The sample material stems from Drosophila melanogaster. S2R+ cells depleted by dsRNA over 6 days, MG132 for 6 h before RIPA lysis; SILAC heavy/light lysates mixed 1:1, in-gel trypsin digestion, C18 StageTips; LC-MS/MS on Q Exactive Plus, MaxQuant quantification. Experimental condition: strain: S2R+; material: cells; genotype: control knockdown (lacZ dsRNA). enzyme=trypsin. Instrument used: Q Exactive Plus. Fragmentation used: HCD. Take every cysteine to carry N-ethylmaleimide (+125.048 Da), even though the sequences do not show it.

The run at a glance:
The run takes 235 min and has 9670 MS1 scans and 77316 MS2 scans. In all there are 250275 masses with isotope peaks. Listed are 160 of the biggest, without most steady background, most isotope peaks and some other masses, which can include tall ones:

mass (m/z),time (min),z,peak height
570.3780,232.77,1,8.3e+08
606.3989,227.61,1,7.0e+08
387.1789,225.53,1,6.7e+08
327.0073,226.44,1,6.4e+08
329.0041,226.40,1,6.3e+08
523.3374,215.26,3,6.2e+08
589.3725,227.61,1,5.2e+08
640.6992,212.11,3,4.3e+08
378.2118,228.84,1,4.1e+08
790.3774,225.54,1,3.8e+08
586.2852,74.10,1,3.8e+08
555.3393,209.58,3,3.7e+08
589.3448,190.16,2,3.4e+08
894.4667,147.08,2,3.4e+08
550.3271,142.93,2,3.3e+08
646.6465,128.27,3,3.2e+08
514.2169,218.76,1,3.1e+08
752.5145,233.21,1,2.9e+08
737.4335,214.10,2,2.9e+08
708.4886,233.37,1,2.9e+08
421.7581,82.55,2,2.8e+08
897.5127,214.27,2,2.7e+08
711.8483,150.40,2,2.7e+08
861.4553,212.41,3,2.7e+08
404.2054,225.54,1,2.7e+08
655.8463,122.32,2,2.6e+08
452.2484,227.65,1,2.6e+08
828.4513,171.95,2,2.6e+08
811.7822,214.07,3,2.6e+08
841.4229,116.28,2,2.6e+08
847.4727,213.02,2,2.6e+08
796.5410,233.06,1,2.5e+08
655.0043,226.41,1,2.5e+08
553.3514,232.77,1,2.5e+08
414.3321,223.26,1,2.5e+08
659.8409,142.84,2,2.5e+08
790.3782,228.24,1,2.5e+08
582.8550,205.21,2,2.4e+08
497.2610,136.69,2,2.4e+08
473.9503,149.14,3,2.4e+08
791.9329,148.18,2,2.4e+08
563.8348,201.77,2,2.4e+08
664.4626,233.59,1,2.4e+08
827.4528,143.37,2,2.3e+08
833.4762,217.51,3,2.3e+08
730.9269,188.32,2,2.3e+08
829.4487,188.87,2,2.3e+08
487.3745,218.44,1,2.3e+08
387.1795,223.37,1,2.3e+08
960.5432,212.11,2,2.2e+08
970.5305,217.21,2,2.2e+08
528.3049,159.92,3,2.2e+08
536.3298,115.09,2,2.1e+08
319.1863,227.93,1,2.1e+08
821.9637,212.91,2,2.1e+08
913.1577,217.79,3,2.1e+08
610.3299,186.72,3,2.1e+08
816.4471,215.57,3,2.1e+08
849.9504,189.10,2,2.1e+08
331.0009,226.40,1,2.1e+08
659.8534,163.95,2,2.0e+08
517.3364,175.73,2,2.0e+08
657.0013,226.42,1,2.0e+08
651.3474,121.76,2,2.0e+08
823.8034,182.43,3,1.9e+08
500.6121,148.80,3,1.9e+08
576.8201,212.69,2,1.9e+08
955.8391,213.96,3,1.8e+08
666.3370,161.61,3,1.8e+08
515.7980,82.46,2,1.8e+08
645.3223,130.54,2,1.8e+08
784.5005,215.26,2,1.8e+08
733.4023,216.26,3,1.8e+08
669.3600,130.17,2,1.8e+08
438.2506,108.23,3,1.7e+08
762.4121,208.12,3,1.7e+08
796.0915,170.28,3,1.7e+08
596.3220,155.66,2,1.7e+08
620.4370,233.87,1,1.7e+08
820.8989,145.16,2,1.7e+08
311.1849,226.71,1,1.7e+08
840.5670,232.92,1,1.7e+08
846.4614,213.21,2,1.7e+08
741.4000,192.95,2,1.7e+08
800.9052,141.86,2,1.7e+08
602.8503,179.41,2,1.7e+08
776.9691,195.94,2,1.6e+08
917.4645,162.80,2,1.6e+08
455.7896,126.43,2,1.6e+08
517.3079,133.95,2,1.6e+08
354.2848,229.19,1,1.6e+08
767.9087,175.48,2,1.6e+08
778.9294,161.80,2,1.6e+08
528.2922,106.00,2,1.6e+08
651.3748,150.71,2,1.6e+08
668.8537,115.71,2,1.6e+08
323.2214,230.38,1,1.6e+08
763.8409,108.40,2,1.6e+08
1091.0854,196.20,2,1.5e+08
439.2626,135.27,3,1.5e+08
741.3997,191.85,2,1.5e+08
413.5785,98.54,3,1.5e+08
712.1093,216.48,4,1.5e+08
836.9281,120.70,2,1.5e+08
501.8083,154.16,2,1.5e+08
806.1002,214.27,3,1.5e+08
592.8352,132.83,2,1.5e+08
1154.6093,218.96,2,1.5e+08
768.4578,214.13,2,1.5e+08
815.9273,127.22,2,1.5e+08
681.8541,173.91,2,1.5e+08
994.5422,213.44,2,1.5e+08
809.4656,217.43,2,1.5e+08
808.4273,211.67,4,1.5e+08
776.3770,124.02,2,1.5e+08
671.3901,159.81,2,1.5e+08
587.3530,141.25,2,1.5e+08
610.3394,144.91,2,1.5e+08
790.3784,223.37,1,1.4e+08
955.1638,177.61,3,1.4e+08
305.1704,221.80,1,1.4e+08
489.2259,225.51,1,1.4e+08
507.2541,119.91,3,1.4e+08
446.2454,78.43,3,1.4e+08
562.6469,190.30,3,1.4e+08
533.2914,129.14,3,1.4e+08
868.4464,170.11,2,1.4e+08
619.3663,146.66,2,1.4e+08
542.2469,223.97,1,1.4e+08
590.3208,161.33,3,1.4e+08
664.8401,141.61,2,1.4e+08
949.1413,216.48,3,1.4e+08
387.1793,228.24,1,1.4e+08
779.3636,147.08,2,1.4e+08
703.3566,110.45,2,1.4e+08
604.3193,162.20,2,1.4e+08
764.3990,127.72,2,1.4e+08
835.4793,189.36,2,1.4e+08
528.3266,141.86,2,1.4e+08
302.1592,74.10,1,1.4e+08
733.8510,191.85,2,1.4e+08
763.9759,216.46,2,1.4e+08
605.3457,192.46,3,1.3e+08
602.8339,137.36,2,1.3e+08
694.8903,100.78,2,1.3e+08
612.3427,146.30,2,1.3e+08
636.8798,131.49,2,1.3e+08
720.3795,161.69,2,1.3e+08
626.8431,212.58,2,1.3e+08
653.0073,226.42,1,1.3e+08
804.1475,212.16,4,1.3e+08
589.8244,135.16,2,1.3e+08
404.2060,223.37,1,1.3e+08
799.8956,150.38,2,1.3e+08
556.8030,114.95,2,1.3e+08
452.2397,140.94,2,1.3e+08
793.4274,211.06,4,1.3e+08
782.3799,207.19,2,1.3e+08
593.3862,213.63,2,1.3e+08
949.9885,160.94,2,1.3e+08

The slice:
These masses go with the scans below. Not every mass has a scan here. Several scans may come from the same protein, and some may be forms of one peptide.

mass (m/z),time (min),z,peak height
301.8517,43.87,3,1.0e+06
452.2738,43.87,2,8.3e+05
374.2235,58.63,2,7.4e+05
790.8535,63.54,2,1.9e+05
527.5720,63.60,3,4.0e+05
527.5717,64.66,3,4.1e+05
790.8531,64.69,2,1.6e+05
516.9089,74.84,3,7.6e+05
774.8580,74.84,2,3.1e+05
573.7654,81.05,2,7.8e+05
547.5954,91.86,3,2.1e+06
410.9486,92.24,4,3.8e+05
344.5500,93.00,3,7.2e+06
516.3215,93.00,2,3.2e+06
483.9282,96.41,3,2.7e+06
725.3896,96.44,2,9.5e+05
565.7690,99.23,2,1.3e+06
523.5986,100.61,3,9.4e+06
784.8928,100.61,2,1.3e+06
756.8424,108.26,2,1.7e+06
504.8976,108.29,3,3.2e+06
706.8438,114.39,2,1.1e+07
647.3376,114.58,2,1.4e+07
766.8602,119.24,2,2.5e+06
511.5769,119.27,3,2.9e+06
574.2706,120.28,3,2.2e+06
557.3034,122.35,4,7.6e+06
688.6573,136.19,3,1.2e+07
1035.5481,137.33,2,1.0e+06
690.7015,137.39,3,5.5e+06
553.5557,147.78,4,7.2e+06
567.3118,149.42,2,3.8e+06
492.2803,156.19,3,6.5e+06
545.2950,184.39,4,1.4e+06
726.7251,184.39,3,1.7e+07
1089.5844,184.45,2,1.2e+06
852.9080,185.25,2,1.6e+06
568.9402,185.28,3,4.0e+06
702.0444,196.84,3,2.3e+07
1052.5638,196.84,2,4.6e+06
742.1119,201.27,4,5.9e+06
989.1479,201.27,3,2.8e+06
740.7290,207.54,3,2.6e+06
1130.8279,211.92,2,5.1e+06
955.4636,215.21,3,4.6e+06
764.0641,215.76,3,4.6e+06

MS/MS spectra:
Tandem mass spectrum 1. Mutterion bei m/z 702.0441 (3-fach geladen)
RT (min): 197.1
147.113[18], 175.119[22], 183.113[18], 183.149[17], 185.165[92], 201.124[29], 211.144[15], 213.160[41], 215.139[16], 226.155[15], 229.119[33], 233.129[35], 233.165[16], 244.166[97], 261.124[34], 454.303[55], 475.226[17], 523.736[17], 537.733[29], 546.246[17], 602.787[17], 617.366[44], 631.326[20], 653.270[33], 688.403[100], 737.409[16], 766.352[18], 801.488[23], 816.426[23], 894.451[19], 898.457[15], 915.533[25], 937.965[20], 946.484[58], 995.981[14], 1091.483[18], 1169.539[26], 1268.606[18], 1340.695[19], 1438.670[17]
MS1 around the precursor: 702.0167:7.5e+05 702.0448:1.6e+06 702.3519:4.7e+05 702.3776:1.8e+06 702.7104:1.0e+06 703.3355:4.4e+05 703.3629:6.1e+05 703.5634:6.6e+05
First choice: VLPYYKDYFNIAYPLPK
P(correct): 99%
Close rivals: -
Peak assignments:
147.113,y1
183.149,int(LP-28)
185.165,a2
211.144,int(LP)
213.160,b2
226.155,y2-18
233.129,int(PY-28)
244.166,y2
261.124,int(PY)
454.303,y4
617.366,y5
631.326,y15^3+
688.403,y6
801.488,y7
816.426,y13^2+
915.533,y8
937.965,y15-17^2+
946.484,y15^2+
1340.695,y11

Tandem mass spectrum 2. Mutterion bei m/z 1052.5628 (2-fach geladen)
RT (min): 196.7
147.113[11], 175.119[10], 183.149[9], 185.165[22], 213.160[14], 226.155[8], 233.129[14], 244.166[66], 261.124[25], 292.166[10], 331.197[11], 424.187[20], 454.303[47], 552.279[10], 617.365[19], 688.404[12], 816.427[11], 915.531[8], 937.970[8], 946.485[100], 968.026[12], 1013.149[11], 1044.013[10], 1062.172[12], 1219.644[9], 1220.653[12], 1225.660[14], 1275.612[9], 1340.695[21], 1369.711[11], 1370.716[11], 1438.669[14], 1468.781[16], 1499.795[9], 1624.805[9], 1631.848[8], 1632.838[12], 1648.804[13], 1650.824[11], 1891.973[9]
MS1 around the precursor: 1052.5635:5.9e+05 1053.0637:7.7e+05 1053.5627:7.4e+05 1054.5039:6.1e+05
The same neutral mass as scan 1, in a different charge state and at about the same time. The peaks in common include scan 1's y2, y4, y5, y6, y8, y11, y13^2+ and y15^2+.
First choice: VLPYYKDYFNIAYPLPK
P(correct): 99%
Close rivals: -
Peak assignments:
147.113,y1
185.165,a2
213.160,b2
226.155,y2-18
233.129,int(PY-28)
244.166,y2
261.124,int(PY)
292.166,int(YK)
424.187,int(PYY)
454.303,y4
552.279,int(PYYK)
617.365,y5
688.404,y6
816.427,y13^2+
915.531,y8
937.970,y15-17^2+
946.485,y15^2+
1225.660,y10
1340.695,y11
1468.781,y12
1631.848,y13
1632.838,y13 iso1
1650.824,b13
1891.973,y15

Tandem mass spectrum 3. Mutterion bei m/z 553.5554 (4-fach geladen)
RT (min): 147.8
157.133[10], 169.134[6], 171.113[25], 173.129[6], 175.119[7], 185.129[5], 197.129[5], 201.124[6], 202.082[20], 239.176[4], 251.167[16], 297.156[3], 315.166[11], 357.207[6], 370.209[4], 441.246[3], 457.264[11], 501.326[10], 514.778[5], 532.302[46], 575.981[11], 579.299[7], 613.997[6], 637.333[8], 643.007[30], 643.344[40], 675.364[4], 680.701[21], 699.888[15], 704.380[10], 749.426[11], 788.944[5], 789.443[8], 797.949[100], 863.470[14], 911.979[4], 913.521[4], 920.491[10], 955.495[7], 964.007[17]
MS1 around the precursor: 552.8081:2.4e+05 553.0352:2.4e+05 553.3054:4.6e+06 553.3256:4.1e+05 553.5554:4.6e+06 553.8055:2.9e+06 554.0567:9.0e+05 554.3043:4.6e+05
First choice: VALSNMPVIKEDSLPDGLRR with an M+1 precursor
P(correct): 99%
Close rivals: -
Peak assignments:
157.133,int(AL-28)
169.134,int(PV-28)
171.113,b2
173.129,int(LS-28)
175.119,y1
185.129,int(AL)
197.129,int(PV)
201.124,int(LS)
202.082,int(SN)
251.167,y4^2+
297.156,int(LSN-18)
315.166,int(LSN)
357.207,y6^2+
457.264,y8^2+
501.326,y4
514.778,y9^2+
532.302,y14^3+
575.981,y15^3+
579.299,y10^2+
613.997,y16^3+
643.007,y17^3+
643.344,y11^2+
680.701,y18^3+
699.888,y12^2+
704.380,y19^3+
749.426,y13^2+
788.944,y14-18^2+
789.443,y14-17^2+
797.949,y14^2+
863.470,y15^2+
911.979,y16-17^2+
913.521,y8
920.491,y16^2+
955.495,y17-17^2+
964.007,y17^2+

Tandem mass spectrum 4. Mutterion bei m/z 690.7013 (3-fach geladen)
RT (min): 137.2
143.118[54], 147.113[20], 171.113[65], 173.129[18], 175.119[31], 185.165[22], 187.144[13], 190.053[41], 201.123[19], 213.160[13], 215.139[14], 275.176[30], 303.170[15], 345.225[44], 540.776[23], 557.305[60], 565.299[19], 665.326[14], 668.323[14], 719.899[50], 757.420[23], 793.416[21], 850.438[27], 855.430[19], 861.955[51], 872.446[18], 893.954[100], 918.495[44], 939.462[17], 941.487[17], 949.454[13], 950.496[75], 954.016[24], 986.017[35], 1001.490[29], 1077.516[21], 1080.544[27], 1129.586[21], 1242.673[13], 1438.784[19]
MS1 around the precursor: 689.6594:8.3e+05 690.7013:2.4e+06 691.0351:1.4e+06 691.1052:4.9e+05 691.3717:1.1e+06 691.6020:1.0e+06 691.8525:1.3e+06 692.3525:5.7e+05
First choice: VALSNM[Oxidation]PVIKEDSLPDGLR
P(correct): 99%
Close rivals: -
Peak assignments:
143.118,a2
171.113,b2
173.129,int(LS-28)
175.119,y1
185.165,int(VI-28)
201.123,int(LS)
213.160,int(VI)
345.225,y3
557.305,y5
565.299,y10^2+
719.899,y13^2+
757.420,y7
793.416,y14^2+
850.438,y15^2+
861.955,y16-64^2+
872.446,y8
893.954,y16^2+
918.495,y17-64^2+
941.487,y17-18^2+
950.496,y17^2+
954.016,y18-64^2+
986.017,y18^2+
1001.490,y9
1129.586,y10
1242.673,y11
1438.784,y13

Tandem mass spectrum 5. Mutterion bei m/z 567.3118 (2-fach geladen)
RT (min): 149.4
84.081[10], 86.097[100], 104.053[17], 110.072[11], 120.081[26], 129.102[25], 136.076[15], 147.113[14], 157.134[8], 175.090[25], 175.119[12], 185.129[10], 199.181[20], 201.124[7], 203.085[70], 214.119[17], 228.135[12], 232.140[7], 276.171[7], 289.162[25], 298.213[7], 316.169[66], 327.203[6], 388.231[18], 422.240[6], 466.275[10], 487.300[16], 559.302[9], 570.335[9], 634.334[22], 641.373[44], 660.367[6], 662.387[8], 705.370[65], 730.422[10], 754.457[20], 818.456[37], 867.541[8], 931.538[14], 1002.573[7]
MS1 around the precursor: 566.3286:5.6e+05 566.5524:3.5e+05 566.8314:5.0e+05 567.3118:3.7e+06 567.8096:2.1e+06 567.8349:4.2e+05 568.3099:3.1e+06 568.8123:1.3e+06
First choice: MALLAM[Oxidation]VVGGR
P(correct): 99%
Close rivals: -
Peak assignments:
86.097,immonium L/I
104.053,immonium M
157.134,int(AL-28)
175.090,a2
175.119,y1
185.129,int(AL)
203.085,b2
214.119,int(VGG)
232.140,y2
289.162,y3
298.213,int(ALL)
316.169,b3
388.231,y4
466.275,y9^2+
487.300,y5
570.335,y6-64
634.334,y6
641.373,y7-64
705.370,y7
754.457,y8-64
818.456,y8
867.541,y9-64
931.538,y9
1002.573,y10

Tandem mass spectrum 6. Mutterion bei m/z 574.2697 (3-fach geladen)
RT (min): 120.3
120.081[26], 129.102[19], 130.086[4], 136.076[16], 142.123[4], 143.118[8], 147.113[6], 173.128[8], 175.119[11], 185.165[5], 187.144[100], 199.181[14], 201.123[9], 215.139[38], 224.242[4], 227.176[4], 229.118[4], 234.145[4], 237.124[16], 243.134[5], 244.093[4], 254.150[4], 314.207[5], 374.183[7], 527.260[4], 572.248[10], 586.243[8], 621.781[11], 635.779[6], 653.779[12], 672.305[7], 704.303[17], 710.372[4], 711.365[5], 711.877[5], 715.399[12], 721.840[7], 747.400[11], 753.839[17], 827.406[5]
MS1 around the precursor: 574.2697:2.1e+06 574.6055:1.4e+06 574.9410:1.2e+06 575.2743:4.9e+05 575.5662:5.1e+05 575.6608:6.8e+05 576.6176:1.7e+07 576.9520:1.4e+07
First choice: TLVTYM[Oxidation]QDHLEHFA
P(correct): 90%
Close rivals: -
Peak assignments:
120.081,immonium F
136.076,immonium Y
173.128,int(VT-28)
187.144,a2
201.123,int(VT)
215.139,b2
237.124,y2
243.134,int(LE)
244.093,int(QD)
314.207,b3
374.183,y3
527.260,int(LEHF)
572.248,y9^2+
621.781,y10-64^2+
653.779,y10^2+
672.305,y11-64^2+
704.303,y11^2+
721.840,y12-64^2+
753.839,y12^2+

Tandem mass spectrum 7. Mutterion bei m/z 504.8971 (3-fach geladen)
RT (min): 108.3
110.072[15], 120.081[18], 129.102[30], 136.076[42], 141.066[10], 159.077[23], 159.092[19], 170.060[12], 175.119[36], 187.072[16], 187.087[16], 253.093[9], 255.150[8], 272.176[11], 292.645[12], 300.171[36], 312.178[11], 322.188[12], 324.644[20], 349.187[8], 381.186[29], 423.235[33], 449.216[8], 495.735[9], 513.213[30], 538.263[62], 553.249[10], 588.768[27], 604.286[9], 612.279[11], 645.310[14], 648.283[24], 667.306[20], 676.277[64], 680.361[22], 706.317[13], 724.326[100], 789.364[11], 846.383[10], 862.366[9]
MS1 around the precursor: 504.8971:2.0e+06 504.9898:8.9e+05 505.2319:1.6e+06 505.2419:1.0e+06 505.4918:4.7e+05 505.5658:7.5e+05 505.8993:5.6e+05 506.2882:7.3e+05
First choice: M[Oxidation]LHDYIGEDTFR
P(correct): 99%
Close rivals: -
Peak assignments:
110.072,immonium H
120.081,immonium F
136.076,immonium Y
159.077,int(GE-28)
175.119,y1
187.072,int(GE)
253.093,int(HD)
322.188,y2
423.235,y3
449.216,b4-64
513.213,b4
538.263,y4
612.279,b5-64
648.283,a5
667.306,y5
676.277,b5
706.317,y6-18
724.326,y6
789.364,b6
846.383,b7

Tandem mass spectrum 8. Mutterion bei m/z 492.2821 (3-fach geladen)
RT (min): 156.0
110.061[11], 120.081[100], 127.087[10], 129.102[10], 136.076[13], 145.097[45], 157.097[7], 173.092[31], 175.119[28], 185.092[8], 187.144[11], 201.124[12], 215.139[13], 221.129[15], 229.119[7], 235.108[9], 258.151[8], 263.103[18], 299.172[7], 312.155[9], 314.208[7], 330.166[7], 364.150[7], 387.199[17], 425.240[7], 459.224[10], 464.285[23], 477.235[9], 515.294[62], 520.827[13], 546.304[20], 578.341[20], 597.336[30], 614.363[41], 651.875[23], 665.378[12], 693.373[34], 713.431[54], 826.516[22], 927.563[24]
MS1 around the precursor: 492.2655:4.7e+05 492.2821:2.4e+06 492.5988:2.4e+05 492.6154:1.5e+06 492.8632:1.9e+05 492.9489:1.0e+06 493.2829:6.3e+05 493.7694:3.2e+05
First choice: ATFDITLVVPKDR
P(correct): 99%
Close rivals: -
Peak assignments:
120.081,immonium F
145.097,a2
173.092,b2
175.119,y1
187.144,int(IT-28)
201.124,int(DI-28)
215.139,int(IT)
229.119,int(DI)
235.108,int(FD-28)
258.151,y4^2+
263.103,int(FD)
299.172,y5-17^2+
312.155,int(DIT-18)
314.208,int(TLV)
330.166,int(DIT)
364.150,int(TFD)
464.285,y8^2+
477.235,int(TFDI)
515.294,y4
520.827,y9^2+
578.341,y10^2+
597.336,y5-17
614.363,y5
651.875,y11^2+
713.431,y6
826.516,y7
927.563,y8

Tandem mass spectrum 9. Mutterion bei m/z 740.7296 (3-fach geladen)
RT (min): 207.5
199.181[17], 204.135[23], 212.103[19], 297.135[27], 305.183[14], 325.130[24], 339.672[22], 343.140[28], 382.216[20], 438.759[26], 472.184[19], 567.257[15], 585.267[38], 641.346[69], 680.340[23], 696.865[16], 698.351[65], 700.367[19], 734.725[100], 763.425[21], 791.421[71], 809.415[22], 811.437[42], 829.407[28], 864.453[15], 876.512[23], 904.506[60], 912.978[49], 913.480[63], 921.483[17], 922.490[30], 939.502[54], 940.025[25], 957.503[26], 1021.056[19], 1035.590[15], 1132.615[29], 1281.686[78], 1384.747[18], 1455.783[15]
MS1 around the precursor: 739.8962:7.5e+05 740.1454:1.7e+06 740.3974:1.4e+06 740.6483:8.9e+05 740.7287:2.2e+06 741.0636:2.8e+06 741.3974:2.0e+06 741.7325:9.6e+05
First choice: [Acetyl]-HYELLLQPNLKEFTFTGK
P(correct): 90%
Close rivals: -
Peak assignments:
204.135,y2
212.103,int(PN)
305.183,y3
325.130,b2-18
343.140,b2
472.184,b3
567.257,b4-18
585.267,b4
641.346,y11^2+
680.340,b5-18
696.865,y12-17^2+
698.351,b5
700.367,y6
734.725,precursor-18^3+
811.437,b6
829.407,y7
921.483,b7-18
939.502,b7
957.503,y8
1021.056,y17^2+
1281.686,y11

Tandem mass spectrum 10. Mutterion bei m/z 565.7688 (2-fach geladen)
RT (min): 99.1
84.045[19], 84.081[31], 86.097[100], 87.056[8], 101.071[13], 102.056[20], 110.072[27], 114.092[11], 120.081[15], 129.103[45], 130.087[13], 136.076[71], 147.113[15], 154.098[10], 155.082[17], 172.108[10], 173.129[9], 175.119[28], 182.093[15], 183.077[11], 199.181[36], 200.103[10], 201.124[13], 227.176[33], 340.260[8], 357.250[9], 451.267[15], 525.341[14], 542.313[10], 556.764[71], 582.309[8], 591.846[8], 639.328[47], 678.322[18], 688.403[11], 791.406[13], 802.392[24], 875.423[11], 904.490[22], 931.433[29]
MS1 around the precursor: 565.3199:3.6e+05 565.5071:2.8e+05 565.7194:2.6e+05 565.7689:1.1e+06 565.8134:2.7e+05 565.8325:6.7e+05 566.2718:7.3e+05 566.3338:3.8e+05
First choice: QAEYGMYIR
P(correct): 99%
Close rivals: -
Peak assignments:
84.045,immonium E-18
86.097,immonium L/I
101.071,a1
102.056,immonium E
136.076,immonium Y
172.108,a2
175.119,y1
182.093,b2-18
183.077,b2-17
200.103,b2
451.267,y3
556.764,precursor-18^2+
582.309,y4
639.328,y5
802.392,y6
931.433,y7
Likely co-fragmented peptide: LILLGSSHYK (2+, m/z 565.83): y1 147.113, b2 227.176, b3 340.260, y6 678.322, y7 791.406, y8 904.490

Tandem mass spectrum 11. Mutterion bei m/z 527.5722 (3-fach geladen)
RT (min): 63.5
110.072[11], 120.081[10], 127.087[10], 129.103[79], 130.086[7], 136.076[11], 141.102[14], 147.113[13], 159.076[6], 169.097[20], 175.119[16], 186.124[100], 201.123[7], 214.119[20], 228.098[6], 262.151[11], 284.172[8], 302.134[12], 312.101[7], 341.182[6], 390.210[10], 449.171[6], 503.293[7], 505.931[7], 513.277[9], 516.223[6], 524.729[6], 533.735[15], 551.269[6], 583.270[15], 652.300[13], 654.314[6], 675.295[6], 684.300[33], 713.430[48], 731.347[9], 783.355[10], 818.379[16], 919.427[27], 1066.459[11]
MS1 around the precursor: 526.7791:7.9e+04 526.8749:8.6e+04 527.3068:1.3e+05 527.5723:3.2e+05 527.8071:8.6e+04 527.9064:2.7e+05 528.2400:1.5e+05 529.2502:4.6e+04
First choice: NVSDVM[Oxidation]TSW[Dioxidation]TQHK
P(correct): 90%
Close rivals: -
Peak assignments:
110.072,immonium H
129.103,y1-18
130.086,y1-17
147.113,y1
186.124,a2
214.119,b2
284.172,y2
302.134,int(VSD)
449.171,int(SDVM[Oxidation])
513.277,y4
524.729,y8-18^2+
533.735,y8^2+
551.269,y9-64^2+
583.270,y9^2+
652.300,y11-64^2+
675.295,y11-18^2+
684.300,y11^2+
731.347,y5
818.379,y6
919.427,y7
1066.459,y8

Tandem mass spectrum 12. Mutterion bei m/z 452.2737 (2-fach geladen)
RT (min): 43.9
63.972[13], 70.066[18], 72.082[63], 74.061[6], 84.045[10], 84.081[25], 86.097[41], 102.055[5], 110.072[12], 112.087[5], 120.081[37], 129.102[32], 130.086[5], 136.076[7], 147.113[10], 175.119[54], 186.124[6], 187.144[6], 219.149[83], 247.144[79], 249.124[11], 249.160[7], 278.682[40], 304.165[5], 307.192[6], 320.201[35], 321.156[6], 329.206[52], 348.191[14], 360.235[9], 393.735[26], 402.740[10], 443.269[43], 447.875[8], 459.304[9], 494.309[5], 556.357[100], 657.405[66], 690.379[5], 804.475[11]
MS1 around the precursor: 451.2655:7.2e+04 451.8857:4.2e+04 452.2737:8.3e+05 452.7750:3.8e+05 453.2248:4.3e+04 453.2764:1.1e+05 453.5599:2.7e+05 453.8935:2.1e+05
First choice: VFTPVGKR
P(correct): 99%
Close rivals: -
Peak assignments:
70.066,immonium P
72.082,immonium V
74.061,immonium T
84.081,immonium K-17
112.087,immonium R-17
120.081,immonium F
175.119,y1
186.124,int(GK)
219.149,a2
247.144,b2
249.124,int(FT)
278.682,y5^2+
320.201,a3
329.206,y6^2+
348.191,b3
360.235,y3
393.735,y7-18^2+
402.740,y7^2+
443.269,precursor-18^2+
459.304,y4
556.357,y5
657.405,y6
804.475,y7

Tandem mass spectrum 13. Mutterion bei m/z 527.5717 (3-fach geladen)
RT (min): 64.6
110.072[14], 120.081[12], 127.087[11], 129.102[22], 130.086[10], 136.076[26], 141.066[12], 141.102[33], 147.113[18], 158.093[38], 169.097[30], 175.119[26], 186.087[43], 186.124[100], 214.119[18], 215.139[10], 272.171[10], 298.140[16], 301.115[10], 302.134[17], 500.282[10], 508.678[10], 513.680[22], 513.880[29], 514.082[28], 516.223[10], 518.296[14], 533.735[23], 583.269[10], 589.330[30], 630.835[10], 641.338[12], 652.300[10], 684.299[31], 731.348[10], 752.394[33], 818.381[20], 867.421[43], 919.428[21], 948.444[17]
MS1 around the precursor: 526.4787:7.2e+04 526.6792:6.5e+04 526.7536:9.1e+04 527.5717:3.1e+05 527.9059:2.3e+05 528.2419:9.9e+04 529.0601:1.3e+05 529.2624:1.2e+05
Same precursor as scan 11. The peaks in common include that scan's b2, y1, y5, y6, y7, y8^2+, y9^2+ and y11^2+.
First choice: NVSDVM[Oxidation]TSW[Dioxidation]TQHK
P(correct): 85%
Close rivals: -
Peak assignments:
110.072,immonium H
129.102,y1-18
130.086,y1-17
147.113,y1
186.124,a2
214.119,b2
302.134,int(VSD)
533.735,y8^2+
583.269,y9^2+
652.300,y11-64^2+
684.299,y11^2+
731.348,y5
818.381,y6
919.428,y7

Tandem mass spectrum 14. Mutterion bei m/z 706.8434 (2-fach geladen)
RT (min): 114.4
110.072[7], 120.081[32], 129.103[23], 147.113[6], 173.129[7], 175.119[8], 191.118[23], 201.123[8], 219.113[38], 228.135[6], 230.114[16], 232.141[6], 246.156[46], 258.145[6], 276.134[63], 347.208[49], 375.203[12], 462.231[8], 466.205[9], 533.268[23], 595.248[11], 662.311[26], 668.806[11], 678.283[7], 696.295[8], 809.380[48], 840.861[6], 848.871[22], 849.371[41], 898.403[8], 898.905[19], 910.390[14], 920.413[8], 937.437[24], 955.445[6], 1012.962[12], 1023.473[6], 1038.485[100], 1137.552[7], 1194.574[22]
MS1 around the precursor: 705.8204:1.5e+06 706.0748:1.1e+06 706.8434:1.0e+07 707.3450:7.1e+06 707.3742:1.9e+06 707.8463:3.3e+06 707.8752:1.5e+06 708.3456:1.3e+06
First choice: FAGVTQFEATDAR
P(correct): 99%
Close rivals: -
Peak assignments:
120.081,immonium F
173.129,int(VT-28)
175.119,y1
191.118,a2
201.123,int(VT)
219.113,b2
228.135,int(AGV)
230.114,int(TQ)
246.156,y2
258.145,int(GVT)
276.134,b3
347.208,a4
375.203,b4
462.231,y4
533.268,y5
662.311,y6
809.380,y7
920.413,y8-17
937.437,y8
1038.485,y9
1137.552,y10
1194.574,y11
Likely co-fragmented peptide: HGDGVETVDLVGSTDNRHYEEFEGR (4+, m/z 705.32): y2 232.141, b5 466.205, b6 595.248, b7 696.295, b9 910.390, b10 1023.473

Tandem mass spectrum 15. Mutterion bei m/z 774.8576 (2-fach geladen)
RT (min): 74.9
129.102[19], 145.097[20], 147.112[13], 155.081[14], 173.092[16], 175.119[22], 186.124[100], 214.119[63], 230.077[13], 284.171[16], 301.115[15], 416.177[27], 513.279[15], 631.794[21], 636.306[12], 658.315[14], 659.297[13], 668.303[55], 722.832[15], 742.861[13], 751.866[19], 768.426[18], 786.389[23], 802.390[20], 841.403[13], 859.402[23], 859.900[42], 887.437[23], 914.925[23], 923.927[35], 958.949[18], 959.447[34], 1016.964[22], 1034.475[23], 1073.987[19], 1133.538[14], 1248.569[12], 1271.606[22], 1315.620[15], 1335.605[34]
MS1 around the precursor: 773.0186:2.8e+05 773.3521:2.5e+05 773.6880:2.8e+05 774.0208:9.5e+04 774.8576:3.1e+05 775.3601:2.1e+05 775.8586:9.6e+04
Relative to scan 13, the neutral mass is about 31.99 Da lighter. Shared peaks include scan 13's b2 and y1. Shifted by that mass, divided by the ion's charge: scan 13's y6 to 786.389, y7 to 887.437, y11^2+ to 668.303.
First choice: NVSDVM[Oxidation]TSWTQHK
P(correct): 99%
Close rivals: -
Peak assignments:
129.102,y1-18
147.112,y1
186.124,a2
214.119,b2
284.171,y2
416.177,b4
513.279,y4
636.306,y11-64^2+
659.297,y11-18^2+
668.303,y11^2+
742.861,precursor-64^2+
786.389,y6
887.437,y7
1034.475,y8
1133.538,y9
1248.569,y10
1271.606,y11-64
1335.605,y11

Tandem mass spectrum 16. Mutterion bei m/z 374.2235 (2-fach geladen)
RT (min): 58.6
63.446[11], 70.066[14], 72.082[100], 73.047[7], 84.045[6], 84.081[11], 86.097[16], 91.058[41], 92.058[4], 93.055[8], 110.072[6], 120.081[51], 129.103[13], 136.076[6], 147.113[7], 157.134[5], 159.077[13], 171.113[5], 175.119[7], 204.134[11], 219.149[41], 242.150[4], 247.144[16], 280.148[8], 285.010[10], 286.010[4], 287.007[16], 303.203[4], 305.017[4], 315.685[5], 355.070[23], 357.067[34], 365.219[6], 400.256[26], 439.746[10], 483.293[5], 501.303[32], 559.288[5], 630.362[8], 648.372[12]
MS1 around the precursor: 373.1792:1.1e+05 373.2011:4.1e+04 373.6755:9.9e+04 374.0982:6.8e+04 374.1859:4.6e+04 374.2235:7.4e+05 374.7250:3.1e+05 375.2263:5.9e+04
Against scan 12, this peptide measures about 156.10 Da lighter. Recurring here: scan 12's b2. Shifted by that mass: scan 12's y3 to 204.134 (y2 here), y4 to 303.203 (y3 here), y5 to 400.256 (y4 here), y6 to 501.303 (y5 here), y7 to 648.372 (y6 here).
First choice: VFTPVGK
P(correct): 99%
Close rivals: -
Peak assignments:
70.066,immonium P
72.082,immonium V
84.081,immonium K-17
120.081,immonium F
129.103,y1-18
147.113,y1
204.134,y2
219.149,a2
242.150,y5-18^2+
247.144,b2
303.203,y3
315.685,y6-18^2+
365.219,precursor-18^2+
400.256,y4
483.293,y5-18
501.303,y5
630.362,y6-18
648.372,y6

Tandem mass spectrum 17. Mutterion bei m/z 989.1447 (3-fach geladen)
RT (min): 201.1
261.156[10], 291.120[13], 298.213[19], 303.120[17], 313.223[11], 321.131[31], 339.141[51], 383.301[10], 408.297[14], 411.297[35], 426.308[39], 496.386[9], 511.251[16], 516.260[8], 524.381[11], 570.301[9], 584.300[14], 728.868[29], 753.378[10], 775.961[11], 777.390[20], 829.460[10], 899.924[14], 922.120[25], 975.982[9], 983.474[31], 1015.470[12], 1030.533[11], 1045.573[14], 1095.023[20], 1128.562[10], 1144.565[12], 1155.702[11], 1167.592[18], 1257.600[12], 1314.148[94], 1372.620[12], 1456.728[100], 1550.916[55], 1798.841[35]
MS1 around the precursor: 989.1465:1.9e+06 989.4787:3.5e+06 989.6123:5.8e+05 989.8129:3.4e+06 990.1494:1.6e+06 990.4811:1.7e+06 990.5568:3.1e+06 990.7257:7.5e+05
First choice: NSHPIEVPVGHPSEIDEIFDEISYNK
P(correct): 90%
Close rivals: -
Peak assignments:
261.156,y2
321.131,b3-18
339.141,b3
511.251,y4
584.300,b11^2+
753.378,y6
777.390,b7
899.924,y15^2+
922.120,y24^3+
975.982,b18^2+
983.474,precursor-17^3+
1015.470,y8
1030.533,b10
1095.023,y19^2+
1128.562,y9
1144.565,y20^2+
1167.592,b11
1257.600,y10
1314.148,y23^2+
1372.620,y11
1798.841,y15

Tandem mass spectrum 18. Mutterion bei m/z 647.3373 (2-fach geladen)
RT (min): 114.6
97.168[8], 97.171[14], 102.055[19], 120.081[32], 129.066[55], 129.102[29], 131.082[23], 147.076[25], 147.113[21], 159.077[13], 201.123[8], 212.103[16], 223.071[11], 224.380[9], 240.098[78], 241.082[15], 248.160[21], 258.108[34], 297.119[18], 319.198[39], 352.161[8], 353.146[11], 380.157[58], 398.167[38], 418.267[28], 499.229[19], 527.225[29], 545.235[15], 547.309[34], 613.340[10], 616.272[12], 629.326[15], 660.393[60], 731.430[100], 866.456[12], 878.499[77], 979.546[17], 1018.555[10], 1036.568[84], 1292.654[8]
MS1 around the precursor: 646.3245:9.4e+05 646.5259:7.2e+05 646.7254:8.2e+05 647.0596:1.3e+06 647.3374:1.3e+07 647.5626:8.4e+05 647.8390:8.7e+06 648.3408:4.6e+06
First choice: EQGTFALEVATK
P(correct): 99%
Close rivals: -
Peak assignments:
102.055,a1
120.081,immonium F
129.102,y1-18
131.082,int(GT-28)
147.113,y1
159.077,int(GT)
240.098,b2-18
241.082,b2-17
248.160,y2
258.108,b2
297.119,b3-18
319.198,y3
398.167,b4-18
418.267,y4
545.235,b5-18
547.309,y5
616.272,b6-18
660.393,y6
731.430,y7
878.499,y8
979.546,y9
1018.555,y10-18
1036.568,y10

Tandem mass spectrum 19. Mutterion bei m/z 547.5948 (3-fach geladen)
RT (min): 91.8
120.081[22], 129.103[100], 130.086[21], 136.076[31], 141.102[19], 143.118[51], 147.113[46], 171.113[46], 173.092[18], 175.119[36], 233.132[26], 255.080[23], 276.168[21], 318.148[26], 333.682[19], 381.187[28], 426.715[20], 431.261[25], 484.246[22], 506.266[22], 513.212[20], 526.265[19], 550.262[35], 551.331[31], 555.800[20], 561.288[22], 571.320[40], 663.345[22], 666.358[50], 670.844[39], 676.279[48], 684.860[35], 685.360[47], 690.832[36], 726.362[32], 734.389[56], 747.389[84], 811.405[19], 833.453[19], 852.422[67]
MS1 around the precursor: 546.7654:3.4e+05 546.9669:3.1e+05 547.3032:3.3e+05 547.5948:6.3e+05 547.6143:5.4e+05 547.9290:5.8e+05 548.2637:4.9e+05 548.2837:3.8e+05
Relative to scan 7, the neutral mass is about 128.09 Da heavier. Shared peaks include that scan's b4 and b5. Shifted by that mass: scan 7's y3 to 551.331 (y4 here), y4 to 666.358 (y5 here), y6 to 852.422 (y7 here).
First choice: M[Oxidation]LHDYIGEDTFRK
P(correct): 99%
Close rivals: -
Peak assignments:
120.081,immonium F
129.103,y1-18
130.086,y1-17
136.076,immonium Y
147.113,y1
233.132,a2
276.168,y4^2+
333.682,y5^2+
426.715,y7^2+
513.212,b4
526.265,precursor-64^3+
551.331,y4
666.358,y5
676.279,b5
690.832,y11^2+
852.422,y7

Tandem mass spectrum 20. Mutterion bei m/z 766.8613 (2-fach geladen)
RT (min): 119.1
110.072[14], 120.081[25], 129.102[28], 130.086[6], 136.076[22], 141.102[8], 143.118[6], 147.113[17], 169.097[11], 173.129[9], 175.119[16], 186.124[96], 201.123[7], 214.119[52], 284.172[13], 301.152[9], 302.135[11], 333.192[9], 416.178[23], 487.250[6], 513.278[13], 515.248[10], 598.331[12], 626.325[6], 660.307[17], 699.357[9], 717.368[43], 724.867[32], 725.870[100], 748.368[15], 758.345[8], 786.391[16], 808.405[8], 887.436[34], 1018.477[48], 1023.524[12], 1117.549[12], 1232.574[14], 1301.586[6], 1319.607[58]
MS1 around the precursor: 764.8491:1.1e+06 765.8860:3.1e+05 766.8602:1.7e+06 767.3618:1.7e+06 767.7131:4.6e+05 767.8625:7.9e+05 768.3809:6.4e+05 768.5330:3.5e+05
Against scan 15, the neutral mass is about 15.99 Da lighter. The peaks in common include that scan's b2, b4, y1, y2, y4, y6 and y7. Moved by the same mass, divided by the ion's charge: scan 15's y8 to 1018.477, y9 to 1117.549, y10 to 1232.574, y11 to 1319.607, y11^2+ to 660.307.
First choice: NVSDVMTSWTQHK
P(correct): 99%
Close rivals: -
Peak assignments:
110.072,immonium H
129.102,y1-18
130.086,y1-17
147.113,y1
186.124,a2
214.119,b2
284.172,y2
301.152,b3
302.135,int(VSD)
416.178,b4
487.250,a5
513.278,y4
515.248,b5
660.307,y11^2+
699.357,y5
758.345,precursor-17^2+
786.391,y6
887.436,y7
1018.477,y8
1117.549,y9
1232.574,y10
1301.586,y11-18
1319.607,y11

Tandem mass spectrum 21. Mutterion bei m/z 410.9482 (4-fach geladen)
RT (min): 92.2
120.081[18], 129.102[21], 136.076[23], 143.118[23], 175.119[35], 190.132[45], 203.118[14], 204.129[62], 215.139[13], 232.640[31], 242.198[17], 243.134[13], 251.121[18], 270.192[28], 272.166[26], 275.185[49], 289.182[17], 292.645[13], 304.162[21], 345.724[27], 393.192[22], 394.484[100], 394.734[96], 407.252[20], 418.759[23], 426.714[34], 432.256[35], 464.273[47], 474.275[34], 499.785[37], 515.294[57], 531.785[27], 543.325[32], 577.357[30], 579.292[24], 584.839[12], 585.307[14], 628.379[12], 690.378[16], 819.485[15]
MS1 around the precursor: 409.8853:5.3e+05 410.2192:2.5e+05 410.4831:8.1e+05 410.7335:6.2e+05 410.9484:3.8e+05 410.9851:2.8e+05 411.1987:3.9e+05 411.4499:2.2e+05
First choice: M[Oxidation]LHDYIGEDTFRK
P(correct): 60%
Close rivals: -
Peak assignments:
120.081,immonium F
129.102,y1-18
136.076,immonium Y
426.714,y7^2+
Likely co-fragmented peptide: RIHGILEQIM[Oxidation]KER (4+, m/z 410.48): y1 175.119, b2 270.192, y2 304.162, b3 407.252, y3 432.256, b4 464.273, b5 577.357, y4 579.292, b7 819.485

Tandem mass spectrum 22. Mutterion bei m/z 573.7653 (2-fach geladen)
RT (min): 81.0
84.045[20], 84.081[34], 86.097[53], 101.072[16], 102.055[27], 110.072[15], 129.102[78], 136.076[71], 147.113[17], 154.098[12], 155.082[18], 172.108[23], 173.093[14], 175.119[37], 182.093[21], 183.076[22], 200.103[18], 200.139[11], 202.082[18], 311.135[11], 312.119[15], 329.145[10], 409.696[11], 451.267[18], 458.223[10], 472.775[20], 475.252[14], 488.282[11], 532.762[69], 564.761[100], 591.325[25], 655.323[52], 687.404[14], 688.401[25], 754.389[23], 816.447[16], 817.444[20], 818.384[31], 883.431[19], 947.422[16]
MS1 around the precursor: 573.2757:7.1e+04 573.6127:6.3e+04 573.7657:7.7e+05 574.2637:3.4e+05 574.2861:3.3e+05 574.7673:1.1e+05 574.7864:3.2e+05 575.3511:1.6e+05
Compared with scan 10, the neutral mass is about 15.99 Da heavier. Recurring here: scan 10's b2, y1 and y3. Shifted by that mass: scan 10's y5 to 655.323, y6 to 818.384, y7 to 947.422.
First choice: QAEYGM[Oxidation]YIR
P(correct): 99%
Close rivals: -
Peak assignments:
84.045,immonium E-18
86.097,immonium L/I
101.072,a1
102.055,immonium E
136.076,immonium Y
172.108,a2
175.119,y1
182.093,b2-18
183.076,b2-17
200.103,b2
311.135,b3-18
312.119,b3-17
329.145,b3
409.696,y6^2+
451.267,y3
564.761,precursor-18^2+
591.325,y5-64
655.323,y5
754.389,y6-64
818.384,y6
883.431,y7-64
947.422,y7

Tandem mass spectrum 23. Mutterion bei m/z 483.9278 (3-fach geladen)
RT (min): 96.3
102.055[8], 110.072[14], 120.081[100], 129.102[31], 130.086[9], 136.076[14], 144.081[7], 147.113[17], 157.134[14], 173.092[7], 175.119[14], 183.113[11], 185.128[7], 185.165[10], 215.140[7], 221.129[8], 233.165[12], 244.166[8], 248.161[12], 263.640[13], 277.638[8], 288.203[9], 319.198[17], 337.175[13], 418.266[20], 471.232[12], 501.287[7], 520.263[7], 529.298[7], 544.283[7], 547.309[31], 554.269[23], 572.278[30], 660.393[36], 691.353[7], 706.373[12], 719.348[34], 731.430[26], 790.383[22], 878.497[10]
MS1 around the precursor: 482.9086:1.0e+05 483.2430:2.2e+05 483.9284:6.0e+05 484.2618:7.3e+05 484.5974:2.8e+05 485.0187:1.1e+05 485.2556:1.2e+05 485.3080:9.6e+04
Relative to scan 18, this peptide measures about 156.10 Da heavier. The peaks in common include scan 18's y1, y2, y3, y4, y5, y6, y7 and y8.
First choice: REQGTFALEVATK
P(correct): 99%
Close rivals: -
Peak assignments:
102.055,immonium E
120.081,immonium F
129.102,y1-18
130.086,y1-17
147.113,y1
157.134,int(AL-28)
173.092,int(AT)
185.128,int(AL)
248.161,y2
277.638,b5-18^2+
319.198,y3
418.266,y4
471.232,b4
529.298,y5-18
544.283,a5
547.309,y5
554.269,b5-18
572.278,b5
660.393,y6
691.353,a6
719.348,b6
731.430,y7
790.383,b7
878.497,y8

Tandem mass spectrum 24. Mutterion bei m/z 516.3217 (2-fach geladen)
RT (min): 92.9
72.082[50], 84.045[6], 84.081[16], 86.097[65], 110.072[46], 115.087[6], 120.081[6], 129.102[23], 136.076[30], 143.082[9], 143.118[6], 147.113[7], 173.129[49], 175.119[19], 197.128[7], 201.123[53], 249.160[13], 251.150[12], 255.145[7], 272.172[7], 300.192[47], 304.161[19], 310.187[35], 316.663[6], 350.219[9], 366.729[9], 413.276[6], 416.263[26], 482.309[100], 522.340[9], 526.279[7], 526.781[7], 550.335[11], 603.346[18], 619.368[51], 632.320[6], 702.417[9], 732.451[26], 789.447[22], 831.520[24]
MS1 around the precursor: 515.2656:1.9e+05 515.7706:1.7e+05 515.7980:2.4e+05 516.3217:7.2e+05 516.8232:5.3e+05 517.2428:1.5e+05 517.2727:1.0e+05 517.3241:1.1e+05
First choice: SIVLHPLPR
P(correct): 99%
Close rivals: -
Peak assignments:
72.082,immonium V
86.097,immonium L/I
110.072,immonium H
173.129,a2
175.119,y1
201.123,b2
251.150,int(LH)
255.145,y2-17
272.172,y2
300.192,b3
310.187,y5^2+
350.219,int(VLH)
366.729,y6^2+
413.276,b4
416.263,y7^2+
482.309,y4
522.340,a5
550.335,b5
619.368,y5
732.451,y6
831.520,y7

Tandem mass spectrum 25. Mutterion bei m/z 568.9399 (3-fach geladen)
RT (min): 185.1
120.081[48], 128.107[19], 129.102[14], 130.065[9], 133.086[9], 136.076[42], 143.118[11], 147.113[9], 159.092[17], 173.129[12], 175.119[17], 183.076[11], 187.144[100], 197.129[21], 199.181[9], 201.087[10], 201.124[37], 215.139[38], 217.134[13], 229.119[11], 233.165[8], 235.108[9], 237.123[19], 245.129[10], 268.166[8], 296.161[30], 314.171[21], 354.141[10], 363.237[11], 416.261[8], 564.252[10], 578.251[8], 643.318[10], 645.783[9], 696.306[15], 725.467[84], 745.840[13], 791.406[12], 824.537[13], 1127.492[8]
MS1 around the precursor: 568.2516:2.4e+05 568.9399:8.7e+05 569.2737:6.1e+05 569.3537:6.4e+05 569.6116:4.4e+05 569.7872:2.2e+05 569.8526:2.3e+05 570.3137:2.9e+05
Against scan 6, the neutral mass is about 15.99 Da lighter. The peaks in common include scan 6's b2 and y2. Shifted by that mass, divided by the ion's charge: that scan's y9^2+ to 564.252, y10^2+ to 645.783, y11^2+ to 696.306, y12^2+ to 745.840.
First choice: TLVTYMQDHLEHFA
P(correct): 90%
Close rivals: -
Peak assignments:
120.081,immonium F
136.076,immonium Y
173.129,int(VT-28)
187.144,a2
197.129,b2-18
201.124,int(VT)
215.139,b2
237.123,y2
564.252,y9^2+
645.783,y10^2+
696.306,y11^2+
745.840,y12^2+
1127.492,y9

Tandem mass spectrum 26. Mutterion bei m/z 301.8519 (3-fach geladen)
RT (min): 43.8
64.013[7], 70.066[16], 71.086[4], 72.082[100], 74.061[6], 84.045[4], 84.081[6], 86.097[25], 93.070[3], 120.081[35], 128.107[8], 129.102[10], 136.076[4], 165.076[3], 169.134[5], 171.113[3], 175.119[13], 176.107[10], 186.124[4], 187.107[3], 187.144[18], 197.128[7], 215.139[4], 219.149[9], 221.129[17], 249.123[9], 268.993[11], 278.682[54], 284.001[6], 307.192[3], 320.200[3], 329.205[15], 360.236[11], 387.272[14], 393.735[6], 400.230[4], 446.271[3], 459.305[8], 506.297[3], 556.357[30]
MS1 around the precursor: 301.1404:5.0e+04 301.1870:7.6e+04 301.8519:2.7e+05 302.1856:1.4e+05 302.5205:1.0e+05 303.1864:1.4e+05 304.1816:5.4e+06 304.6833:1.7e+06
Same neutral mass as scan 12, at another charge and at about the same time. Shared peaks include scan 12's y1, y3, y4, y5, y5^2+ and y6^2+.
First choice: VFTPVGKR
P(correct): 99%
Close rivals: -
Peak assignments:
70.066,immonium P
72.082,immonium V
74.061,immonium T
84.081,immonium K-17
120.081,immonium F
169.134,int(PV-28)
175.119,y1
186.124,y5^3+
197.128,int(PV)
219.149,a2
221.129,int(FT-28)
249.123,int(FT)
278.682,y5^2+
320.200,a3
329.205,y6^2+
360.236,y3
393.735,y7-18^2+
459.305,y4
556.357,y5

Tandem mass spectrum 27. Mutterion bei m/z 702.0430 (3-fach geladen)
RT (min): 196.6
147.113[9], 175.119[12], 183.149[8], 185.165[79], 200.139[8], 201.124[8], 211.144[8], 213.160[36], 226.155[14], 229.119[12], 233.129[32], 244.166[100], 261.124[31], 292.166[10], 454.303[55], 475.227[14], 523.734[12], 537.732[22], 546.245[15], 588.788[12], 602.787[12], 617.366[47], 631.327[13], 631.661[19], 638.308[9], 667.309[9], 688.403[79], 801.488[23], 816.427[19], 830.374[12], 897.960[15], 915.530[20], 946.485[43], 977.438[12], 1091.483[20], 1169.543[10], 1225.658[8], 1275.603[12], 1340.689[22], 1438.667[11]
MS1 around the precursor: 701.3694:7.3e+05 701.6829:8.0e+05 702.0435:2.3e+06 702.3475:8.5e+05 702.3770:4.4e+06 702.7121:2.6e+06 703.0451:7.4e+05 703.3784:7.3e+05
The same precursor as scan 1 and at about the same time. Recurring here: scan 1's y5, y6, y7, y8, y11, y13^2+, y15^2+ and y15^3+.
First choice: VLPYYKDYFNIAYPLPK
P(correct): 99%
Close rivals: -
Peak assignments:
147.113,y1
183.149,int(LP-28)
185.165,a2
211.144,int(LP)
213.160,b2
226.155,y2-18
233.129,int(PY-28)
244.166,y2
261.124,int(PY)
292.166,int(YK)
454.303,y4
617.366,y5
631.327,y15^3+
631.661,y15^3+ iso1
667.309,int(PYYKD)
688.403,y6
801.488,y7
816.427,y13^2+
830.374,int(PYYKDY)
897.960,y14^2+
915.530,y8
946.485,y15^2+
1225.658,y10
1340.689,y11

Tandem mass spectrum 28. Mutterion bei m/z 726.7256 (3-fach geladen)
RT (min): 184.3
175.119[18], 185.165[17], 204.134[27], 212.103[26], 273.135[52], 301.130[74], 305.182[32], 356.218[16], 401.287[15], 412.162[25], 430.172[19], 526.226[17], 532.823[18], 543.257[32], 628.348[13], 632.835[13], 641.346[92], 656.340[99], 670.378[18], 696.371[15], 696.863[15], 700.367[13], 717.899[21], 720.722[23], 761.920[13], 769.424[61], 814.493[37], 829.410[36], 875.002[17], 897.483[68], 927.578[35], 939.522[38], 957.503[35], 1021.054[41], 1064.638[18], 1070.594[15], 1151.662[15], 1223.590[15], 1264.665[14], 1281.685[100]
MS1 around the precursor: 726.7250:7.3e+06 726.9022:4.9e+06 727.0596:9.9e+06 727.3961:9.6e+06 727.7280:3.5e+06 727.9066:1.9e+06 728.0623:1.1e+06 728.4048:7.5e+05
Against scan 9, this peptide measures about 42.01 Da lighter. The peaks in common include scan 9's y2, y3, y6, y7, y8, y11, y11^2+ and y17^2+. Shifted by that mass: that scan's b2 to 301.130, b3 to 430.172, b4 to 543.257, b5 to 656.340, b6 to 769.424.
First choice: HYELLLQPNLKEFTFTGK
P(correct): 99%
Close rivals: -
Peak assignments:
204.134,y2
212.103,int(PN)
273.135,a2
301.130,b2
305.182,y3
356.218,int(ELL)
412.162,b3-18
430.172,b3
543.257,b4
628.348,a5
632.835,y11-17^2+
641.346,y11^2+
656.340,b5
696.371,y12-18^2+
696.863,y12-17^2+
700.367,y6
720.722,precursor-18^3+
761.920,y13^2+
769.424,b6
829.410,y7
875.002,y15^2+
897.483,b7
939.522,y16^2+
957.503,y8
1021.054,y17^2+
1070.594,y9
1264.665,y11-17
1281.685,y11

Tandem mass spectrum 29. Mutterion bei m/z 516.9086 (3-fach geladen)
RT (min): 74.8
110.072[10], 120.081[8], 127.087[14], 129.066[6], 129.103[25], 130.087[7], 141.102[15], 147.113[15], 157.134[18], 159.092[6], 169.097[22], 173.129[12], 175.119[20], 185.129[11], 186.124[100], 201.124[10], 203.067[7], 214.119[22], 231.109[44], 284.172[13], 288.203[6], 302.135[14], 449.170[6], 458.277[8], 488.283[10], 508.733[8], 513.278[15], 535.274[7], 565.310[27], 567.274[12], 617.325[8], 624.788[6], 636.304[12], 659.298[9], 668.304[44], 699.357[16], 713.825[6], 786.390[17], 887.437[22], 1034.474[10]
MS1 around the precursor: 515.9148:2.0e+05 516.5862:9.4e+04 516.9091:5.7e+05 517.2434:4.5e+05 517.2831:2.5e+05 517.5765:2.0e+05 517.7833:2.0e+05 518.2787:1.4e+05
The same neutral mass as scan 15, in a different charge state and at about the same time. Shared peaks include that scan's b2, y1, y2, y4, y6, y7, y8 and y11^2+.
First choice: NVSDVM[Oxidation]TSWTQHK
P(correct): 99%
Close rivals: -
Peak assignments:
110.072,immonium H
129.103,y1-18
130.087,y1-17
147.113,y1
159.092,immonium W
186.124,a2
203.067,int(SD)
214.119,b2
284.172,y2
302.135,int(VSD)
449.170,int(SDVM[Oxidation])
508.733,y8-18^2+
513.278,y4
535.274,y9-64^2+
567.274,y9^2+
624.788,y10^2+
636.304,y11-64^2+
659.298,y11-18^2+
668.304,y11^2+
699.357,y5
786.390,y6
887.437,y7
1034.474,y8

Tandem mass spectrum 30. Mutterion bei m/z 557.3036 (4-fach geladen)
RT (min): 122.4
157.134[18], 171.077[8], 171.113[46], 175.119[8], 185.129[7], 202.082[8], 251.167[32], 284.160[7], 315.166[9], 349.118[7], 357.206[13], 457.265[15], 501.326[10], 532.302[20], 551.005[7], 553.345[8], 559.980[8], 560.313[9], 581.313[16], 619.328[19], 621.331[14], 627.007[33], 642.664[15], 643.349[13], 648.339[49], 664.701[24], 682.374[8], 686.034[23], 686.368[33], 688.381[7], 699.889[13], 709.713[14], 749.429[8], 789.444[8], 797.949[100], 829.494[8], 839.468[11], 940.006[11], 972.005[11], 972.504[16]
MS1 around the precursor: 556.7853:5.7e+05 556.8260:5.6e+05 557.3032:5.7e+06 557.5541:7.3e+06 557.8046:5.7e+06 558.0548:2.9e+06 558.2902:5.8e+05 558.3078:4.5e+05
Relative to scan 4, this peptide measures about 156.10 Da heavier. The peaks in common include scan 4's b2 and y1. Shifted by that mass, divided by the ion's charge: scan 4's y3 to 501.326 (y4 here), y10^2+ to 643.349 (y11^2+ here), y13^2+ to 797.949 (y14^2+ here), y16^2+ to 972.005 (y17^2+ here).
First choice: VALSNM[Oxidation]PVIKEDSLPDGLRR
P(correct): 99%
Close rivals: -
Peak assignments:
157.134,int(AL-28)
171.113,b2
175.119,y1
185.129,int(AL)
202.082,int(SN)
251.167,y4^2+
315.166,int(LSN)
349.118,int(SNM[Oxidation])
357.206,y6^2+
457.265,y8^2+
501.326,y4
532.302,y14^3+
581.313,y15^3+
619.328,y16^3+
643.349,y11^2+
648.339,y17^3+
682.374,int(PVIKED)
686.034,y18^3+
686.368,y18^3+ iso1
699.889,y12^2+
709.713,y19^3+
749.429,y13^2+
797.949,y14^2+
940.006,y17-64^2+
972.005,y17^2+
972.504,y17^2+ iso1

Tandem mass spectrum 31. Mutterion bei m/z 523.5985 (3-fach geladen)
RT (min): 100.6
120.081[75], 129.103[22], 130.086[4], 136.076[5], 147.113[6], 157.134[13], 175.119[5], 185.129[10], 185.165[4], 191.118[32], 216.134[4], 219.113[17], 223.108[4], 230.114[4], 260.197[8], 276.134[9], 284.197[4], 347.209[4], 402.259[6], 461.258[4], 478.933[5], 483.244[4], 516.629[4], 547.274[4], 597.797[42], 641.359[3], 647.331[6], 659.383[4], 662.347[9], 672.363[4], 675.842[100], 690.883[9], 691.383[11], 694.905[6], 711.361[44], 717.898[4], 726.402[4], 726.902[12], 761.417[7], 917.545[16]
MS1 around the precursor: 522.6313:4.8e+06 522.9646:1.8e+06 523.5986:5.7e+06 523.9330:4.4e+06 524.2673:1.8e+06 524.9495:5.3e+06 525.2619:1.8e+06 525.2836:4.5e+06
Compared with scan 14, this peptide measures about 156.10 Da heavier. Recurring here: that scan's b2, b3 and y1. Shifted by that mass: scan 14's y2 to 402.259 (y3 here).
First choice: FAGVTQFEATDARR
P(correct): 99%
Close rivals: -
Peak assignments:
120.081,immonium F
175.119,y1
191.118,a2
219.113,b2
230.114,int(TQ)
276.134,b3
402.259,y3
483.244,y8^2+
547.274,y9^2+
597.797,y10^2+
647.331,y11^2+
675.842,y12^2+
711.361,y13^2+

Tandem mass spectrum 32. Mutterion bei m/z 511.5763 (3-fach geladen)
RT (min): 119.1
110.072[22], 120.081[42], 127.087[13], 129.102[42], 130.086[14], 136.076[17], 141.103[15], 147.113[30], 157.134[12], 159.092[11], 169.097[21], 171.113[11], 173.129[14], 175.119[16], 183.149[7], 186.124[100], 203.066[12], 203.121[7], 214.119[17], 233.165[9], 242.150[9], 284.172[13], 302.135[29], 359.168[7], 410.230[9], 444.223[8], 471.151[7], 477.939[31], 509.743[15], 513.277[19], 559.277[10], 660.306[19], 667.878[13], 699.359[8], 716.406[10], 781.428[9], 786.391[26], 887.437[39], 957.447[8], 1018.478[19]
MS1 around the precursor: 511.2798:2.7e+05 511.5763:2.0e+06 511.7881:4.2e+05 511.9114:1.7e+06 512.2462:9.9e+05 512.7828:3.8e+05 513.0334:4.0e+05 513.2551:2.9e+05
The same neutral mass as scan 20, at another charge and at about the same time. Recurring here: that scan's y1, y2, y4, y5, y6, y7, y8 and y11^2+.
First choice: NVSDVMTSWTQHK
P(correct): 99%
Close rivals: -
Peak assignments:
110.072,immonium H
129.102,y1-18
130.086,y1-17
147.113,y1
159.092,immonium W
186.124,a2
203.066,int(SD)
214.119,b2
284.172,y2
302.135,int(VSD)
444.223,y7^2+
509.743,y8^2+
513.277,y4
559.277,y9^2+
660.306,y11^2+
699.359,y5
786.391,y6
887.437,y7
1018.478,y8

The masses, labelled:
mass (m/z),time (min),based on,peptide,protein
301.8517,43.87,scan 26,VFTPVGKR,Psa
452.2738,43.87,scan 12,VFTPVGKR,Psa
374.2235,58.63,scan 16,VFTPVGK,Psa
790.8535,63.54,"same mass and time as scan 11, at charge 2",NVSDVM[Oxidation]TSW[Dioxidation]TQHK,Psa
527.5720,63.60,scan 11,NVSDVM[Oxidation]TSW[Dioxidation]TQHK,Psa
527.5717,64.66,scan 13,NVSDVM[Oxidation]TSW[Dioxidation]TQHK,Psa
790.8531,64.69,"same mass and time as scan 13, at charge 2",NVSDVM[Oxidation]TSW[Dioxidation]TQHK,Psa
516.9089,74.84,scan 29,NVSDVM[Oxidation]TSWTQHK,Psa
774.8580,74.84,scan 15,NVSDVM[Oxidation]TSWTQHK,Psa
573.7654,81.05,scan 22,QAEYGM[Oxidation]YIR,r
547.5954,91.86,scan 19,M[Oxidation]LHDYIGEDTFRK,Psa
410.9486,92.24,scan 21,M[Oxidation]LHDYIGEDTFRK (uncertain),"Psa, if the peptide is right"
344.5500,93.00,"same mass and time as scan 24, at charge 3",SIVLHPLPR,r
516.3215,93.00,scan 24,SIVLHPLPR,r
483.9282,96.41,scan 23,REQGTFALEVATK,Psa
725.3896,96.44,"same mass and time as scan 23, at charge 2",REQGTFALEVATK,Psa
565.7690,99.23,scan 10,QAEYGMYIR,r
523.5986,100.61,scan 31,FAGVTQFEATDARR,Psa
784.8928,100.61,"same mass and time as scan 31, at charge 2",FAGVTQFEATDARR,Psa
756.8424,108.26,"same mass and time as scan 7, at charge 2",M[Oxidation]LHDYIGEDTFR,Psa
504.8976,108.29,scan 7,M[Oxidation]LHDYIGEDTFR,Psa
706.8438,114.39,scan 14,FAGVTQFEATDAR,Psa
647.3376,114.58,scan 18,EQGTFALEVATK,Psa
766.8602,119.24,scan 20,NVSDVMTSWTQHK,Psa
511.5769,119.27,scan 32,NVSDVMTSWTQHK,Psa
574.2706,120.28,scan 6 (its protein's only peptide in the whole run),TLVTYM[Oxidation]QDHLEHFA,GH19585p (Q7JWR4) (rests on one peptide)
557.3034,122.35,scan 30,VALSNM[Oxidation]PVIKEDSLPDGLRR,Psa
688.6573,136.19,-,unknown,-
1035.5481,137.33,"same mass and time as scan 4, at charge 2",VALSNM[Oxidation]PVIKEDSLPDGLR,Psa
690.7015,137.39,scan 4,VALSNM[Oxidation]PVIKEDSLPDGLR,Psa
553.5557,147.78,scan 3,VALSNMPVIKEDSLPDGLRR with an M+1 precursor,Psa
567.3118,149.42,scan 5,MALLAM[Oxidation]VVGGR,r
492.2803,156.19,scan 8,ATFDITLVVPKDR,Psa
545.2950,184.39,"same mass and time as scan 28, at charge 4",HYELLLQPNLKEFTFTGK,Psa
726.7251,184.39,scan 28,HYELLLQPNLKEFTFTGK,Psa
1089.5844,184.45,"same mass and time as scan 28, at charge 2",HYELLLQPNLKEFTFTGK,Psa
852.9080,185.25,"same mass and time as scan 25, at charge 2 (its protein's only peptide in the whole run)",TLVTYMQDHLEHFA,GH19585p (Q7JWR4) (rests on one peptide)
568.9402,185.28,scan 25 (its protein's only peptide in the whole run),TLVTYMQDHLEHFA,GH19585p (Q7JWR4) (rests on one peptide)
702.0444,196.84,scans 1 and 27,VLPYYKDYFNIAYPLPK,Psa
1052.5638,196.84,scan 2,VLPYYKDYFNIAYPLPK,Psa
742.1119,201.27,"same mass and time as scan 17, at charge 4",NSHPIEVPVGHPSEIDEIFDEISYNK,Psa
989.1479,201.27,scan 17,NSHPIEVPVGHPSEIDEIFDEISYNK,Psa
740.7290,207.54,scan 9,[Acetyl]-HYELLLQPNLKEFTFTGK,Psa
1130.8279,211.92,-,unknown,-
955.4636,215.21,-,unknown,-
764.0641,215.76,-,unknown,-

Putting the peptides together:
- Scans 1, 2, 3, 4, 7, 8, 9, 11, 12, 13, 14, 15, 16, 17, 18, 19, 20, 23, 26, 27, 28, 29, 30, 31 and 32: 15 peptides of Puromycin-sensitive aminopeptidase (Psa, Q8IRH1). These scans cover residues 227-244, 338-351, 363-395, 431-467, 578-603, 610-622 and 652-664 of its 1075 residues. Scan 21 may belong here too.
- Scans 5, 10, 22 and 24: 3 peptides of Multifunctional protein r (r, P05990). These scans cover residues 2174-2182 and 2201-2220 of its 2224 residues.